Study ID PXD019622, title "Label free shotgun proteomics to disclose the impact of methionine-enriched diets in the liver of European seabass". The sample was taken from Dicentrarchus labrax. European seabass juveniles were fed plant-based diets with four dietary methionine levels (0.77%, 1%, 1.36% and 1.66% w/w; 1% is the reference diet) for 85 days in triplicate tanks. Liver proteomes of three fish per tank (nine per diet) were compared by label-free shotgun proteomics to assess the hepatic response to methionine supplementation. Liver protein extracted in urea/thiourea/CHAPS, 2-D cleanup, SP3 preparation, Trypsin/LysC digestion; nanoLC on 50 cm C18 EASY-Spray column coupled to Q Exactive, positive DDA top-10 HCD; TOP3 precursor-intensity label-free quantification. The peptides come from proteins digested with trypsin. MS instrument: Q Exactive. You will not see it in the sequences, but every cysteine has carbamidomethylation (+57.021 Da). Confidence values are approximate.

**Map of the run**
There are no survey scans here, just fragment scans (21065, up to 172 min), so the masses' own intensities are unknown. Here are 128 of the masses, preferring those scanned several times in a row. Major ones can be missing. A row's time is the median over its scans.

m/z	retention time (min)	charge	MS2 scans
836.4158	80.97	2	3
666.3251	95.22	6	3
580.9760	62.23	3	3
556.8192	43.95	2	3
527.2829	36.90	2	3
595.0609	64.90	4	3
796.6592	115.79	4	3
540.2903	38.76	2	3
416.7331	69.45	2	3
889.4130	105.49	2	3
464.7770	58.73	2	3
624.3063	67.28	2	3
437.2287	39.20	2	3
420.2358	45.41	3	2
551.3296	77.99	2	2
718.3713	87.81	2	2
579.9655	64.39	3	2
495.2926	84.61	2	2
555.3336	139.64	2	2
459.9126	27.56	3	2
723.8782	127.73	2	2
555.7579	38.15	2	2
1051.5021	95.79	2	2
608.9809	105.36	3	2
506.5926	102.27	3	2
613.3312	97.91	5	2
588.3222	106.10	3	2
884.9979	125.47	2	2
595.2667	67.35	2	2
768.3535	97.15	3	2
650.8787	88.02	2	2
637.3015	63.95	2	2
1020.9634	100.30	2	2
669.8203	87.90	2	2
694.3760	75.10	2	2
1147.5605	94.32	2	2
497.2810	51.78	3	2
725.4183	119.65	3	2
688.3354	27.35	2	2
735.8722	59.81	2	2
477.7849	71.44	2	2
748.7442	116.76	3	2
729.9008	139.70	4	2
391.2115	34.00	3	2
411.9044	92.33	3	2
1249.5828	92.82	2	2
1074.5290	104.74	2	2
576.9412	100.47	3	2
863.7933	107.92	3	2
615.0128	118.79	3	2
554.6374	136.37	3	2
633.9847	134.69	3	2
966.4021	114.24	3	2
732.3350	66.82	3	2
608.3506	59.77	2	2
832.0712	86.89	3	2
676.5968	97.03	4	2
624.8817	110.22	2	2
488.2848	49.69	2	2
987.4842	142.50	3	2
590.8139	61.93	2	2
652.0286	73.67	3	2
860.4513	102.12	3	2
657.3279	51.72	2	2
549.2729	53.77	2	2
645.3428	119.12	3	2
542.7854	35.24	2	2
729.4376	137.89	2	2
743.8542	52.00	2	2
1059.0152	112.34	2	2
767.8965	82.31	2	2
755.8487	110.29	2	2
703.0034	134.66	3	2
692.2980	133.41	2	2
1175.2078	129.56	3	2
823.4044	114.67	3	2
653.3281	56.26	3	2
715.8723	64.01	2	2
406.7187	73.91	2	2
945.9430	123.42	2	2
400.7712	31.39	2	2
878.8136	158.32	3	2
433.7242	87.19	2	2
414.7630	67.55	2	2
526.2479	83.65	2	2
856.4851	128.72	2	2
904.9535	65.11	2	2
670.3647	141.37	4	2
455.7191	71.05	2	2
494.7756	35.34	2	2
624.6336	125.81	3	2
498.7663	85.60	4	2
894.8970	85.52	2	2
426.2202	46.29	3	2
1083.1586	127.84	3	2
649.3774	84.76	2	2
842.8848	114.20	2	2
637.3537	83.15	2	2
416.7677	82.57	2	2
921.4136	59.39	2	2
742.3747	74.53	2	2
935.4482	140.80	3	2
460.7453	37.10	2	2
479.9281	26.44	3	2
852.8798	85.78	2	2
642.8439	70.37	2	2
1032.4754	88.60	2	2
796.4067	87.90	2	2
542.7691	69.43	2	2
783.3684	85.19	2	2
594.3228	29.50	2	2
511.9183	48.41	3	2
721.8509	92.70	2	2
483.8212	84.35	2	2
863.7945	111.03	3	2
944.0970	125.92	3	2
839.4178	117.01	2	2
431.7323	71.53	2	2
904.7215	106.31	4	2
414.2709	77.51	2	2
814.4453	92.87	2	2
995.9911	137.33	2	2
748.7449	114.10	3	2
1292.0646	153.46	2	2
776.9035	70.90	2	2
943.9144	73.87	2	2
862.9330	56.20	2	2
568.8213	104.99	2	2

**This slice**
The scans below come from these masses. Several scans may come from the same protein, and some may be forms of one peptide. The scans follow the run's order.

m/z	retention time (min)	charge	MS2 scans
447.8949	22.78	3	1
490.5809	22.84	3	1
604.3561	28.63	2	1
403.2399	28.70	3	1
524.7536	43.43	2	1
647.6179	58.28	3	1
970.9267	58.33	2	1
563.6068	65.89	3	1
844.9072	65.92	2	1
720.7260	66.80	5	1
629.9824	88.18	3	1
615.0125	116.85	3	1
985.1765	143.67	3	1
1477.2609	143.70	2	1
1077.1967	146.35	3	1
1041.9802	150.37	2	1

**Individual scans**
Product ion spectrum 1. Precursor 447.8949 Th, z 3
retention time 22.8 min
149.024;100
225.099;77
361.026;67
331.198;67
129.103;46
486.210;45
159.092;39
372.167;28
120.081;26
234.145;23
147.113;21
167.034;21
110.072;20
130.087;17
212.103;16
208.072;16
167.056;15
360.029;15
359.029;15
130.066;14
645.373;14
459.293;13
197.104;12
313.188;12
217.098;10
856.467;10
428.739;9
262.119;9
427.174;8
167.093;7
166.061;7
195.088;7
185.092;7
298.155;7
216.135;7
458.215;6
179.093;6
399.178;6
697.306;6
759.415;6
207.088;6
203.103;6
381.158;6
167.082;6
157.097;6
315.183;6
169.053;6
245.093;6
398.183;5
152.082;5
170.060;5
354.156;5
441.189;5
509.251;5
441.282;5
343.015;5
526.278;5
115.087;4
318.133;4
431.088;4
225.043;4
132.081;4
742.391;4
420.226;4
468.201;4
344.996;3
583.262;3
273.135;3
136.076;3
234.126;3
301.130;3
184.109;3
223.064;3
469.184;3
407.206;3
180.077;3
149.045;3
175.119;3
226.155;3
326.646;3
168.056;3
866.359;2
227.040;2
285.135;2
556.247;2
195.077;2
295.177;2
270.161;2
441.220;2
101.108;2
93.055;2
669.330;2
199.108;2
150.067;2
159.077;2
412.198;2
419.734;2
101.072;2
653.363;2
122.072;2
Rank 1: SHFNPNWKPSK (confidence 0.99)
Marked peaks:
ion	m/z
imm. K	101.11
imm. H	110.07
imm. F	120.08
y1-18	129.10
y1-17	130.09
y1	147.11
y3-18^2+	157.10
imm. W	159.09
int PS-18	167.08
int NP-28	184.11
int PS	185.09
a2	197.10
b2-18	207.09
int NP	212.10
y2-18	216.14
b2	225.10
int KP	226.16
int FN-28	234.13
y2	234.15
int FN	262.12
int NW-28	273.14
int HF	285.14
int NW	301.13
y3-18	313.19
int WK	315.18
y3	331.20
b3-18	354.16
b3	372.17
int PNW	398.18
int HFN	399.18
y7-18^2+	419.73
y7-17^2+	420.23
y7^2+	428.74
y4-18	441.28
a4	458.22
y4	459.29
b4-18	468.20
b4-17	469.18
b4	486.21
int PNWK	526.28
b5	583.26
y5	645.37
b6	697.31
y6-17	742.39
y6	759.42
y7	856.47
b7-17	866.36

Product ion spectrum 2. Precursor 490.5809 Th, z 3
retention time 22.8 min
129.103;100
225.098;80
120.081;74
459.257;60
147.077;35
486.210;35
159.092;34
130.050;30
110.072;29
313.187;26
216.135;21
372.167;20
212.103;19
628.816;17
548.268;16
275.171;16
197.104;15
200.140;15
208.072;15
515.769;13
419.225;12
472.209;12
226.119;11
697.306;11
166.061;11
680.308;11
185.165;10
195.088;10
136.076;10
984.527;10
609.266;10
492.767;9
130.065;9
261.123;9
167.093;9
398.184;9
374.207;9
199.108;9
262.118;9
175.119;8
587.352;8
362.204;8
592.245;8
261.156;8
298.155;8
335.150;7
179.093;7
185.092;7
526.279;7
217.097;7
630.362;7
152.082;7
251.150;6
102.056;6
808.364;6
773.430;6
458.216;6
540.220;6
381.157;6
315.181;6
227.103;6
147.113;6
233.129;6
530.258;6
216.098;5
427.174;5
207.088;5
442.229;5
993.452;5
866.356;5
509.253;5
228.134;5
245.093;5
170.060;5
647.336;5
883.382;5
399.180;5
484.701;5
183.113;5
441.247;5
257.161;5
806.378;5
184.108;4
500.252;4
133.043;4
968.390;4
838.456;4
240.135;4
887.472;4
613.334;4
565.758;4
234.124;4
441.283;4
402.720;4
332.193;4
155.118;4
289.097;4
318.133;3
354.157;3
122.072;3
Relative to scan 1, this peptide measures about 128.06 Da heavier. Shared peaks include that scan's b2, b3, b4 and b6. Moved by the same mass: scan 1's y1 to 275.17 (y2 here), y2 to 362.20 (y3 here), y3 to 459.26 (y4 here), y4 to 587.35 (y5 here), y5 to 773.43 (y6 here).
Rank 1: SHFNPNWKPSKQ (confidence 0.99)
Marked peaks:
ion	m/z
imm. H	110.07
imm. F	120.08
y1-17	130.05
y1	147.08
imm. W	159.09
int NP-28	184.11
int PS	185.09
a2	197.10
b2-18	207.09
int NP	212.10
int SK	216.14
b2	225.10
int FN-28	234.12
int FN	262.12
y2	275.17
int KPS	313.19
int WK	315.18
b3-18	354.16
y3	362.20
b3	372.17
int PNW	398.18
int HFN	399.18
y4-18	441.25
int KPSK	441.28
y4-17	442.23
a4	458.22
y4	459.26
b4	486.21
y8^2+	492.77
int PNWK	526.28
y5	587.35
b6	697.31
y6	773.43
b7-17	866.36
b7	883.38
y7	887.47
y8	984.53
Apparently also in the isolation window: KQPYLFSQCQAHHCR, 4+, precursor 490.73. Ions: y1 175.12, b2 257.16, y2 335.15, y3 472.21, y4 609.27, b5 630.36, y5 680.31, y6 808.36, y7 968.39

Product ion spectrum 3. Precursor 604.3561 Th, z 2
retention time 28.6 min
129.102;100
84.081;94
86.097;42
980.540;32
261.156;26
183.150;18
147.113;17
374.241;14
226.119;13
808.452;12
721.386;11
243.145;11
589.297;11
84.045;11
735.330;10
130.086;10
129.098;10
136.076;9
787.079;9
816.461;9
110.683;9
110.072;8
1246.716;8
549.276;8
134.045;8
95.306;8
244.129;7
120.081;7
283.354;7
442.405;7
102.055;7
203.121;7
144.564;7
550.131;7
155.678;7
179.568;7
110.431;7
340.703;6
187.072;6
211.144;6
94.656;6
Rank 1: KVATGYTIINK (confidence 0.99)
Marked peaks:
ion	m/z
imm. K-17	84.08
imm. L/I	86.10
y1-18	129.10
y1-17	130.09
imm. Y	136.08
y1	147.11
b2-17	211.14
y2-18	243.15
y2-17	244.13
y2	261.16
y3	374.24
b7	721.39
y7	808.45
b8-18	816.46
y9	980.54

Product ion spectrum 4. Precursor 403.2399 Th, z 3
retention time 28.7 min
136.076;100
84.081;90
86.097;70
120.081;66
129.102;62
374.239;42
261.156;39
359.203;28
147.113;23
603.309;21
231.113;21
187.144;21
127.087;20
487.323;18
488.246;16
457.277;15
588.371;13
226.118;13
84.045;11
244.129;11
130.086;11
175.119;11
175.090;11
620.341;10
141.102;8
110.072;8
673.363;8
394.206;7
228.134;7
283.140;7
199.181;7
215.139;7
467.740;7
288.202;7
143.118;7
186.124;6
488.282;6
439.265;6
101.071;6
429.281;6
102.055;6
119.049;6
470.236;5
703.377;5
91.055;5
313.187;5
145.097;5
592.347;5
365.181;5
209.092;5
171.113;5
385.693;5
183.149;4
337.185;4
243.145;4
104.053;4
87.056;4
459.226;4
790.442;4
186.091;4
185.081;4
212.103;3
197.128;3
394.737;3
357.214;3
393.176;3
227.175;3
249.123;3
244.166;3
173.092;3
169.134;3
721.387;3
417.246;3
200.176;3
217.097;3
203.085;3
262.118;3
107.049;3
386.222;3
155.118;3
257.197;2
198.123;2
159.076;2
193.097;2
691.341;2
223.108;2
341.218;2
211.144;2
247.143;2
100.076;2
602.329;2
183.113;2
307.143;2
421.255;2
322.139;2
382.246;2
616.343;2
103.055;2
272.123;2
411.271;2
Same neutral mass as scan 3, in a different charge state and at about the same time. Recurring here: scan 3's b7, y1, y2 and y3.
Rank 1: KVATGYTIINK (confidence 0.99)
Marked peaks:
ion	m/z
imm. K-17	84.08
imm. L/I	86.10
imm. N	87.06
y1-18	129.10
y1-17	130.09
imm. Y	136.08
b3-18^2+	141.10
y1	147.11
a2	200.18
b2-17	211.14
y2-18	243.15
y2-17	244.13
y4^2+	244.17
y2	261.16
int TGY	322.14
int IIN	341.22
y3-17	357.21
y3	374.24
b4-18	382.25
int ATGY	393.18
a5	429.28
b5-18	439.27
b5	457.28
y4	487.32
y5	588.37
a6	592.35
b6-18	602.33
b6-17	603.31
b6	620.34
b7-18	703.38
b7	721.39
y7-18	790.44
Apparently also in the isolation window: EFFNGKEPSR, 3+, precursor 404.20. Ions: y1 175.12, y3 359.20, y4 488.25, y5 616.34, y6 673.36

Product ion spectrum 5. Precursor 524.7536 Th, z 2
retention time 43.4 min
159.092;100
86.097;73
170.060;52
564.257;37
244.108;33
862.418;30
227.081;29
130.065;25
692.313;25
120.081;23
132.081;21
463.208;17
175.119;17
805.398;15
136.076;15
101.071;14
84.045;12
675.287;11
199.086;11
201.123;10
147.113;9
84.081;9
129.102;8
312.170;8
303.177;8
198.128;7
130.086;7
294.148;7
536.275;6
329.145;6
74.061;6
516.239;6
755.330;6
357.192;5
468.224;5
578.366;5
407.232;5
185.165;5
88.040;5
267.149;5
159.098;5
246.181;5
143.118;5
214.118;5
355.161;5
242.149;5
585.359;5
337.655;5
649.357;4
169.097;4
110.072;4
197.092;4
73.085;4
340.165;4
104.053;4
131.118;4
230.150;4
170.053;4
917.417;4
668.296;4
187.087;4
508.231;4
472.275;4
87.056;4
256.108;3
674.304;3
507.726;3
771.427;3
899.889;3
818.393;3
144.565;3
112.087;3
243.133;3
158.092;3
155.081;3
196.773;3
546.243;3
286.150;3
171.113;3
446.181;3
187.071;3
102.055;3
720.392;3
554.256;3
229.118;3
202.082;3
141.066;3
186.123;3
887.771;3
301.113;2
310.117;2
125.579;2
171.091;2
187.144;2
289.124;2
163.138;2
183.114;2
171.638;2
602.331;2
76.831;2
Rank 1: WGLQTCQR (confidence 0.99)
Marked peaks:
ion	m/z
imm. T	74.06
imm. Q-17	84.05
imm. L/I	86.10
imm. Q	101.07
imm. R-17	112.09
int GL-28	143.12
y1-17	158.09
imm. W	159.09
int GL	171.11
y1	175.12
int LQ	242.15
b2	244.11
y2-17	286.15
y2	303.18
y5-18^2+	337.66
b3	357.19
y3-17	446.18
y3	463.21
b4-17	468.22
prec-17^2+	516.24
y4-18	546.24
y4	564.26
y5-18	674.30
y5-17	675.29
y5	692.31
y6	805.40
y7	862.42

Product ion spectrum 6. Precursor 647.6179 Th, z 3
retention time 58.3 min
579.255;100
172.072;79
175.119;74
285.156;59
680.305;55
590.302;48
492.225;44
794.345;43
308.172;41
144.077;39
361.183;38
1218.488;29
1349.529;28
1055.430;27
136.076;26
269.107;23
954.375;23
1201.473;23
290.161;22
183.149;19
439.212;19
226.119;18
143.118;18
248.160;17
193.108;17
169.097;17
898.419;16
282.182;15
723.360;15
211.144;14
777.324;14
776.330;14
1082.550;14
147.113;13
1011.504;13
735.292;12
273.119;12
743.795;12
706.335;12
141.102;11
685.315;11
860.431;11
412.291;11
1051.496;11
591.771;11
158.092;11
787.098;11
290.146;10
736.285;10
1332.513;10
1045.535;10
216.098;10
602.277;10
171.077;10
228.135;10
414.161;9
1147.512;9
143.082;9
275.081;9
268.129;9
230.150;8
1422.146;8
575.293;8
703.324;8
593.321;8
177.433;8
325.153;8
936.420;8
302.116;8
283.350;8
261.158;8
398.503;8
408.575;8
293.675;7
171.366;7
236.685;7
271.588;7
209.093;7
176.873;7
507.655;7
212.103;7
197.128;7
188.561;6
Rank 1: NGIGIHMYTCNTSMADR (confidence 0.99)
Marked peaks:
ion	m/z
imm. Y	136.08
a2	144.08
y1-17	158.09
b2	172.07
y1	175.12
int NT	216.10
int GIG	228.14
b3-17	268.13
int HM	269.11
y2-17	273.12
int CN	275.08
b3	285.16
y2	290.15
int GIH	308.17
b4-17	325.15
y3	361.18
int GIHM	439.21
y4	492.23
b6-17	575.29
y5	579.26
y6	680.31
b7-17	706.34
b7	723.36
y12^2+	743.80
y7-18	776.33
y7-17	777.32
y7	794.35
y8	954.38
y9	1055.43
b10	1147.51
y10	1218.49
y11-17	1332.51
y11	1349.53

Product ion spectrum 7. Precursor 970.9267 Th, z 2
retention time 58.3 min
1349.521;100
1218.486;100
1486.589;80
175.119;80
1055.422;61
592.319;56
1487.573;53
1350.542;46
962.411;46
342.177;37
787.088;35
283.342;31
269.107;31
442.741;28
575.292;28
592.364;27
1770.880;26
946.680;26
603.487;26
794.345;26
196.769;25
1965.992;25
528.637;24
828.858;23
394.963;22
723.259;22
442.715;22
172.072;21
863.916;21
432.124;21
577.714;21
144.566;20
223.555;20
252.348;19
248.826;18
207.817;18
Same neutral mass as scan 6, at another charge and at about the same time. The peaks in common include scan 6's b2, y1, y7, y9, y10 and y11.
Rank 1: NGIGIHMYTCNTSMADR (confidence 0.99)
Marked peaks:
ion	m/z
b2	172.07
y1	175.12
int HM	269.11
b4	342.18
b6-17	575.29
b6	592.32
y7	794.35
prec-17^2+	962.41
y9	1055.42
y10	1218.49
y11	1349.52
y12	1486.59

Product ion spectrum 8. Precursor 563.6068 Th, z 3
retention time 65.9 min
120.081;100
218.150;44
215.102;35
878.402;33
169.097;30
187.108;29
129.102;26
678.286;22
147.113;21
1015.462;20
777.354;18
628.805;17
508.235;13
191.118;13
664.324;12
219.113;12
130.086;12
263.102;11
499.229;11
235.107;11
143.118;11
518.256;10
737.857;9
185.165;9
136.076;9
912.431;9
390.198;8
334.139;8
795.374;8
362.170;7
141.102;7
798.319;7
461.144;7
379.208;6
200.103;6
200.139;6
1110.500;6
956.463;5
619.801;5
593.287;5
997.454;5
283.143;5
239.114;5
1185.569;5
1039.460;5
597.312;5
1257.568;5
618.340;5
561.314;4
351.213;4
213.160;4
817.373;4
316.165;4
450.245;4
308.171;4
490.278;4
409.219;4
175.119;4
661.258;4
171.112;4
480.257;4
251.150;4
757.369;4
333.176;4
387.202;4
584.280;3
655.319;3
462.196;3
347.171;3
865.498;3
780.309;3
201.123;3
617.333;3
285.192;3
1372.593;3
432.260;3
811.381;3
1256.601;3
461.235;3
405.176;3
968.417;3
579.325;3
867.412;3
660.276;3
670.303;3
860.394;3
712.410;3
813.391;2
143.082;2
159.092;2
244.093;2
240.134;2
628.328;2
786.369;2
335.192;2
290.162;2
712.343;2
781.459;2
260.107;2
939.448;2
Rank 1: VDFAAGLHTVCGAGDAK (confidence 0.99)
Marked peaks:
ion	m/z
imm. F	120.08
y1-18	129.10
y1-17	130.09
int AA	143.08
int GL-28	143.12
y1	147.11
int GL	171.11
a2	187.11
int FA-28	191.12
int AAG	200.10
y2-18	200.14
y2-17	201.12
b2	215.10
y2	218.15
int FA	219.11
int DF-28	235.11
int HT	239.11
int AGD	244.09
int LH	251.15
int VC	260.11
int DF	263.10
int GLH	308.17
y3	333.18
int DFA	334.14
int FAAG	347.17
b3	362.17
int AGLH	379.21
y4	390.20
int DFAA	405.18
int GLHT	409.22
y5	461.24
y10-18^2+	499.23
y10^2+	508.24
y6	518.26
y12-18^2+	584.28
y12^2+	593.29
y13-18^2+	619.80
y13^2+	628.81
y14-18^2+	655.32
y7-18	660.28
y7-17	661.26
y14^2+	664.32
y7	678.29
y15^2+	737.86
y8	777.35
y16-18^2+	786.37
y16^2+	795.37
y9-18	860.39
y9	878.40
y10-18	997.45
y10	1015.46
y12	1185.57
y13	1256.60

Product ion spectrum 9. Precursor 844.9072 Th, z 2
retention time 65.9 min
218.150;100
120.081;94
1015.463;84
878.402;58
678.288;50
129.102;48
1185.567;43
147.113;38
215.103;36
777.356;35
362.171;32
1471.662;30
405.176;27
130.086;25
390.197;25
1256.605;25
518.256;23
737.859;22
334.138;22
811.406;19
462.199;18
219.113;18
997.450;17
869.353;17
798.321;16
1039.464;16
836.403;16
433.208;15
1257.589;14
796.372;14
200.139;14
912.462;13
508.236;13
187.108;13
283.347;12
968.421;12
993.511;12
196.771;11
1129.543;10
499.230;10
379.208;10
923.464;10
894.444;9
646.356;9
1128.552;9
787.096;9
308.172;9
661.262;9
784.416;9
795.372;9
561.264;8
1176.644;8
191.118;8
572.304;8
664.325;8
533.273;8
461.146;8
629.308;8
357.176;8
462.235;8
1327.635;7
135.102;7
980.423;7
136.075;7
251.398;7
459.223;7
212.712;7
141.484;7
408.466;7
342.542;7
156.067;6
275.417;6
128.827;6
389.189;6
Same neutral mass as scan 8, at another charge and at about the same time. The peaks in common include scan 8's y9, y10, y10^2+, y12, y13, y14^2+, y15^2+ and y16^2+.
Rank 1: VDFAAGLHTVCGAGDAK (confidence 0.99)
Marked peaks:
ion	m/z
imm. F	120.08
y1-18	129.10
y1-17	130.09
y1	147.11
a2	187.11
int FA-28	191.12
y2-18	200.14
b2	215.10
y2	218.15
int FA	219.11
int GLH	308.17
int DFA	334.14
b3	362.17
int AGLH	379.21
y4	390.20
int DFAA	405.18
b4	433.21
y10-18^2+	499.23
y10^2+	508.24
y6	518.26
a6	533.27
b6	561.26
y7-17	661.26
y14^2+	664.33
y7	678.29
y15^2+	737.86
y8	777.36
y16^2+	795.37
b8	811.41
y9	878.40
b9-18	894.44
b9	912.46
b10-18	993.51
y10-18	997.45
y10	1015.46
y11	1128.55
y12	1185.57
y13	1256.61
y14	1327.64
b15	1471.66

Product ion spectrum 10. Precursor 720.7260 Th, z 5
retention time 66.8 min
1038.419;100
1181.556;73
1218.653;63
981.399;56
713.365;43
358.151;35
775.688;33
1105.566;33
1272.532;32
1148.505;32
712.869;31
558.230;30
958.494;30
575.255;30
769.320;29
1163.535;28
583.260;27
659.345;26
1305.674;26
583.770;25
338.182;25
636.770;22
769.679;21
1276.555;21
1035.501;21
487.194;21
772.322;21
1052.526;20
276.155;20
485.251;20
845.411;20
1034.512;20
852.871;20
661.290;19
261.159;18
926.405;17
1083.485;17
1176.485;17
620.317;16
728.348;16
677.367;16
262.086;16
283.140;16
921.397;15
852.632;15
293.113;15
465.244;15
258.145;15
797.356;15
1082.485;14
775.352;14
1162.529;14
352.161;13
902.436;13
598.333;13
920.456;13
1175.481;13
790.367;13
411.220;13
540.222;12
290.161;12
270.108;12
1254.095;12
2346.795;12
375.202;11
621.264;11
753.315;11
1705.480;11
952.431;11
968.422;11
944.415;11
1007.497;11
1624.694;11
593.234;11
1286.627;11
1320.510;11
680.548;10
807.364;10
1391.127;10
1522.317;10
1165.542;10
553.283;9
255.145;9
Rank 1: GHYEAKEEGFQPGGASLHSIMTPHGPDGECFEK (confidence 0.90)
Marked peaks:
ion	m/z
y2-18	258.15
int GPD	270.11
y2	276.16
int QPG	283.14
int SLH	338.18
b3	358.15
b4	487.19
b5-18	540.22
b5	558.23
y4	583.26
y11^2+	636.77
y6	769.32
y22^3+	775.35
y22^3+ iso1	775.69
b7-18	797.36
y15^2+	852.87
y16^2+	921.40
b8-18	926.41
b8	944.42
y8	981.40
y9	1038.42
b10	1148.51
y22^2+	1162.53
y10	1175.48
y10 iso1	1176.49
y11	1272.53
b11	1276.56

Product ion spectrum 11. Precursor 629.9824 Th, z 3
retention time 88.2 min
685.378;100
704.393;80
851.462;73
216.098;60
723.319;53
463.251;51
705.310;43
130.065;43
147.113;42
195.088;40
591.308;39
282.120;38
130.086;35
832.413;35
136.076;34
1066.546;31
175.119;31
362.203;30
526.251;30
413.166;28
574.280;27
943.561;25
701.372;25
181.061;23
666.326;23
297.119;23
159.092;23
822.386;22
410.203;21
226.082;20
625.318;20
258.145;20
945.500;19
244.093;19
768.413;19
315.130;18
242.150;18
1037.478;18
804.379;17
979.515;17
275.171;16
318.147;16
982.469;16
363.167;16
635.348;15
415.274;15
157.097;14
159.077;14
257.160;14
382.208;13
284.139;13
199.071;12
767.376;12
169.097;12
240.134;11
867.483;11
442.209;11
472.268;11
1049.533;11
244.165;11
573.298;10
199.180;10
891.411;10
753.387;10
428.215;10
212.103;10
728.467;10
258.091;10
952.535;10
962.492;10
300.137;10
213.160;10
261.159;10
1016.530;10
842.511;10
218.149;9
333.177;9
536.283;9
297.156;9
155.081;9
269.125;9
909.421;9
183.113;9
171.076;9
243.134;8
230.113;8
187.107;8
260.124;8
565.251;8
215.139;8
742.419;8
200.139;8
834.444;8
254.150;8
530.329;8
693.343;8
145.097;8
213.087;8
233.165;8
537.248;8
Rank 1: GHSPWTGVSQFLQTSQK (confidence 0.99)
Marked peaks:
ion	m/z
y1-17	130.09
y1	147.11
imm. W	159.09
b2	195.09
y2-18	257.16
y2-17	258.15
y2	275.17
b3	282.12
y3	362.20
int SQF	363.17
int PWTG	442.21
y4	463.25
b5	565.25
y5-18	573.30
y5-17	574.28
y5	591.31
y6	704.39
b7-18	705.31
b7	723.32
b8-18	804.38
b8	822.39
y7	851.46
b9-18	891.41
b9	909.42
y8-17	962.49
y8	979.52
b10	1037.48
y9-17	1049.53
y9	1066.55

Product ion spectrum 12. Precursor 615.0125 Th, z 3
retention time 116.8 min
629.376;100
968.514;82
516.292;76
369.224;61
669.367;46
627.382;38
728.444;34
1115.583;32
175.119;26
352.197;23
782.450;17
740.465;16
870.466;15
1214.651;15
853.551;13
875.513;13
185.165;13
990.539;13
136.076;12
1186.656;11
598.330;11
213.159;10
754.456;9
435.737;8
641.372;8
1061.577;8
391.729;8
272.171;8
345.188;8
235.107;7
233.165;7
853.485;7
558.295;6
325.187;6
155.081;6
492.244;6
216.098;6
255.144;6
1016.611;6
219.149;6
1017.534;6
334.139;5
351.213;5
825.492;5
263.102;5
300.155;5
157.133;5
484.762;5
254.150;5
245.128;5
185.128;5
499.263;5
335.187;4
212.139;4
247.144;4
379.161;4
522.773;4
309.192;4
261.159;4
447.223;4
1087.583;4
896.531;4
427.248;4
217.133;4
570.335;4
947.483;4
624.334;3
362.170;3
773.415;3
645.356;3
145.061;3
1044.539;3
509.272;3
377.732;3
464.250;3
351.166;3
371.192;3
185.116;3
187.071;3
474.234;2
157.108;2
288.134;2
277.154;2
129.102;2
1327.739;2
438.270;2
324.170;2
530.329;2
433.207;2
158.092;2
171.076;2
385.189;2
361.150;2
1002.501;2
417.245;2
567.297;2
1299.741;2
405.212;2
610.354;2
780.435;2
Rank 1: STRPGVAIADFVIFPPR (confidence 0.99)
Marked peaks:
ion	m/z
int PG	155.08
y1-18	157.11
int AI-28	157.13
y1-17	158.09
b2-18	171.08
y1	175.12
y3^2+	185.12
int AI	185.13
int VI-28	185.17
int AD	187.07
int VI	213.16
int FP-28	217.13
int FV-28	219.15
int IF-28	233.17
int DF-28	235.11
int FP	245.13
int FV	247.14
int PGV	254.15
y2-17	255.14
int IF	261.16
int DF	263.10
y2	272.17
int IAD	300.16
int PGVA	325.19
int ADF	334.14
b7^2+	335.19
b3	345.19
y3-18	351.21
y3-17	352.20
int DFV	362.17
y3	369.22
int AIAD	371.19
b8^2+	391.73
b9^2+	427.25
int ADFV	433.21
int PGVAI	438.27
int IADF	447.22
b10^2+	484.76
b5	499.26
y4	516.29
b11^2+	558.30
a6	570.34
b6	598.33
y5	629.38
a7	641.37
b7	669.37
y6	728.44
a8	754.46
b8	782.45
a9	825.49
b9	853.49
y7	875.51
b10	968.51
y8	990.54
y9	1061.58
a11	1087.58
b11	1115.58
a12	1186.66
b12	1214.65
a13	1299.74
b13	1327.74

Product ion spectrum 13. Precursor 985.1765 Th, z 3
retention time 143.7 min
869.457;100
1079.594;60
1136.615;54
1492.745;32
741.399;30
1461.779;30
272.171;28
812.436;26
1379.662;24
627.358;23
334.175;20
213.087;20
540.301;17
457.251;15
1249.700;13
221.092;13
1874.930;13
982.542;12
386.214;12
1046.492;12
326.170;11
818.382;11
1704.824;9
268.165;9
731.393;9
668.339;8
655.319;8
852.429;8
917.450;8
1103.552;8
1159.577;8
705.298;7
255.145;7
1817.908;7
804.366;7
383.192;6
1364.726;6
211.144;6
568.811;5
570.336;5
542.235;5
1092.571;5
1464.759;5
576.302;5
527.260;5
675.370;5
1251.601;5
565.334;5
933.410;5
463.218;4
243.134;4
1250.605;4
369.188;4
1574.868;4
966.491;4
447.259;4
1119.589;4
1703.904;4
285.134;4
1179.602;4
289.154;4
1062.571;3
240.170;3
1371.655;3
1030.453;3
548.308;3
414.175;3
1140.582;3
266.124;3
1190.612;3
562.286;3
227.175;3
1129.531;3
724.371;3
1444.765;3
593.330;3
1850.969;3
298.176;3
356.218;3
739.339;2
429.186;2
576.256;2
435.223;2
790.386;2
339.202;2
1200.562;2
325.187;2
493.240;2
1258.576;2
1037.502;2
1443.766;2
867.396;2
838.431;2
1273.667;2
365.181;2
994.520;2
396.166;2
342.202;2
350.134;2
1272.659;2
Rank 1: GYILEVYGAHFELPDLGPIGANGLANPR (confidence 0.99)
Marked peaks:
ion	m/z
int LP	211.14
int PD	213.09
b2	221.09
int IL	227.18
int LE	243.13
y2-17	255.15
int GAH	266.12
int LGP	268.17
y2	272.17
int HF	285.13
int GPIG	325.19
int LPD	326.17
b3	334.18
int PIGA	339.20
int LEV	342.20
int ILE	356.22
y3-17	369.19
int PDLG	383.19
y3	386.21
int HFE-18	396.17
int HFE	414.18
int YGAH	429.19
b4	447.26
y4	457.25
int HFEL	527.26
y11^2+	540.30
a5	548.31
y12^2+	568.81
y5	570.34
b5	576.30
int PDLGPI	593.33
y6	627.36
b6	675.37
y7-17	724.37
y15^2+	731.39
y7	741.40
y8	812.44
b7	838.43
y9-17	852.43
y9	869.46
b9	966.49
y10	982.54
y19^2+	994.52
y11-17	1062.57
y11	1079.59
b10	1103.55
y12-17	1119.59
y12	1136.62
y13	1249.70
y14	1364.73
b12	1379.66
y15-18	1443.77
y15-17	1444.77
y15	1461.78
a13	1464.76
b13	1492.75
y16	1574.87
y17	1703.90
b15	1704.82
b16	1817.91
y18	1850.97
b17	1874.93

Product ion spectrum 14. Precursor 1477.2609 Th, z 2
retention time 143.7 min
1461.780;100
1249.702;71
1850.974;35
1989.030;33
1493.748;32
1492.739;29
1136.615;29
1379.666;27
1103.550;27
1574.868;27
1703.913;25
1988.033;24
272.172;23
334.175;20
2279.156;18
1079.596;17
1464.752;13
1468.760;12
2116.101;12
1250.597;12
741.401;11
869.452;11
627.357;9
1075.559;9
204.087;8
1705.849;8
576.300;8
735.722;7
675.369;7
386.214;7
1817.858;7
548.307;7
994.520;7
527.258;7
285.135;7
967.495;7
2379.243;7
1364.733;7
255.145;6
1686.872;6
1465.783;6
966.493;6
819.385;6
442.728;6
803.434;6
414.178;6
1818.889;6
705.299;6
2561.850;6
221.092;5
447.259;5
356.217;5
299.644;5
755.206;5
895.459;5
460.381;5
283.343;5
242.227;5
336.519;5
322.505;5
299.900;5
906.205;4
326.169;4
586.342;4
The same neutral mass as scan 13, in a different charge state and at about the same time. The peaks in common include that scan's y12, y13, y14, y15, y16, y17, y18 and y19^2+.
Rank 1: GYILEVYGAHFELPDLGPIGANGLANPR (confidence 0.99)
Marked peaks:
ion	m/z
b2	221.09
y2-17	255.15
y2	272.17
int HF	285.14
int LPD	326.17
b3	334.18
int ILE	356.22
y3	386.21
int HFE	414.18
b4	447.26
int HFEL	527.26
a5	548.31
b5	576.30
y6	627.36
b6	675.37
y7	741.40
y9	869.45
b8	895.46
b9	966.49
b9 iso1	967.50
y19^2+	994.52
a10	1075.56
y11	1079.60
b10	1103.55
y12	1136.62
y13	1249.70
y14	1364.73
b12	1379.67
y15	1461.78
a13	1464.75
prec-17^2+	1468.76
b13	1492.74
b13 iso1	1493.75
y16	1574.87
y17-17	1686.87
y17	1703.91
y18	1850.97
y19	1988.03
y19 iso1	1989.03
y21	2116.10
y22	2279.16

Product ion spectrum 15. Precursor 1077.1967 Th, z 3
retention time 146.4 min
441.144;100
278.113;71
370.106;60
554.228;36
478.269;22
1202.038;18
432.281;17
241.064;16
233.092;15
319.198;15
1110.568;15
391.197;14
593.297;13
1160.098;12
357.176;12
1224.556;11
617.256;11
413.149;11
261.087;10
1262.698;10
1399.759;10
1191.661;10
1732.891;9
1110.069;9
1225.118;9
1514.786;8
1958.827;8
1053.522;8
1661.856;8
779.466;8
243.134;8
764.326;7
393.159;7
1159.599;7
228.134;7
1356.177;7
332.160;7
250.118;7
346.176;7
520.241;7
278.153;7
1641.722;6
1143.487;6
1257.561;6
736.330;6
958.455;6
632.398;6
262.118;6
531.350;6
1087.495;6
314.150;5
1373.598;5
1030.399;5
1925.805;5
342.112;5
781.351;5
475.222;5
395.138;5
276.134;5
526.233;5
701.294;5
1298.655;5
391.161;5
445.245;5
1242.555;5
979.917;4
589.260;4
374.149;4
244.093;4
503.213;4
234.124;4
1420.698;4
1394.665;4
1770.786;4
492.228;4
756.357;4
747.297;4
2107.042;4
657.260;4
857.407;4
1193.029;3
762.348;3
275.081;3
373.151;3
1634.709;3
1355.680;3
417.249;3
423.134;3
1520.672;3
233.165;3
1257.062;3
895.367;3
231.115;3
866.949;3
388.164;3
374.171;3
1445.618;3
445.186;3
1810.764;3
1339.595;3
Rank 1: YNLENFMVINCVAFDHADPSIFTVLTAK (confidence 0.99)
Marked peaks:
ion	m/z
a2	250.12
b2-17	261.09
b2	278.11
y3	319.20
int NLE	357.18
int ENF-18	373.15
int NCV	374.15
b3-17	374.17
int INC	388.16
int ENF	391.16
b3	391.20
int NFM	393.16
y4	432.28
int NCVA	445.19
int PSIF	445.25
int NFMV	492.23
b4-17	503.21
b4	520.24
y5	531.35
b5-17	617.26
y6	632.40
b6-17	764.33
y7	779.47
b6	781.35
y16^2+	866.95
b7-17	895.37
y19^2+	1053.52
y20^2+	1110.07
y20^2+ iso1	1110.57
y21^2+	1159.60
y21^2+ iso1	1160.10
y11	1191.66
y22^2+	1225.12
y12	1262.70
y23^2+	1298.66
y24^2+	1355.68
y24^2+ iso1	1356.18
y13	1399.76
y14	1514.79
y15	1661.86
y16	1732.89

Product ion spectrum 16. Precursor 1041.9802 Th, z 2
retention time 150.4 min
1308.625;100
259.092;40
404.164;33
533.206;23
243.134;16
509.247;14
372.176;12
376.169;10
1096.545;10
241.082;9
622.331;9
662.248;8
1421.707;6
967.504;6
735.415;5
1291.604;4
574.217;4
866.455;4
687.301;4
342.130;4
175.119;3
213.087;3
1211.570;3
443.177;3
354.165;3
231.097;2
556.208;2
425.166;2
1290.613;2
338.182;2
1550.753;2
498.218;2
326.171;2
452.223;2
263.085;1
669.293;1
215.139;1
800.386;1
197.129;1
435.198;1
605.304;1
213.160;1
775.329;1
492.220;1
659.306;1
Rank 1: no reliable match

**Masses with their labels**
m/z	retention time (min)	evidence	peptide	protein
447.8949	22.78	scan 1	SHFNPNWKPSK	HGD
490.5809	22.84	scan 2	SHFNPNWKPSKQ	HGD
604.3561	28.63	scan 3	KVATGYTIINK	HGD
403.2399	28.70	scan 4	KVATGYTIINK	HGD
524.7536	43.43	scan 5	WGLQTCQR	HGD
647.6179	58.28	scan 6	NGIGIHMYTCNTSMADR	HGD
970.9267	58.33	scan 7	NGIGIHMYTCNTSMADR	HGD
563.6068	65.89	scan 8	VDFAAGLHTVCGAGDAK	HGD
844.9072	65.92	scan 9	VDFAAGLHTVCGAGDAK	HGD
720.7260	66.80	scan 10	GHYEAKEEGFQPGGASLHSIMTPHGPDGECFEK	HGD
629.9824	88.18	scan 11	GHSPWTGVSQFLQTSQK	ethanolamine-phosphate cytidylyltransferase (A0A8C4GQV5)
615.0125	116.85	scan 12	STRPGVAIADFVIFPPR	HGD
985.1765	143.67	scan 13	GYILEVYGAHFELPDLGPIGANGLANPR	HGD
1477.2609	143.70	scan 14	GYILEVYGAHFELPDLGPIGANGLANPR	HGD
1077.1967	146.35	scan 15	YNLENFMVINCVAFDHADPSIFTVLTAK	HGD
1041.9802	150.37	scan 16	unassigned	-

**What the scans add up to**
- Scans 1, 2, 3, 4, 5, 6, 7, 8, 9, 10, 12, 13, 14 and 15: 10 peptides of Homogentisate 1,2-dioxygenase (HGD, E6ZIJ5). These scans cover residues 110-126, 129-145, 198-225, 238-248, 277-321, 348-380, 411-418 and 432-443 of its 443 residues.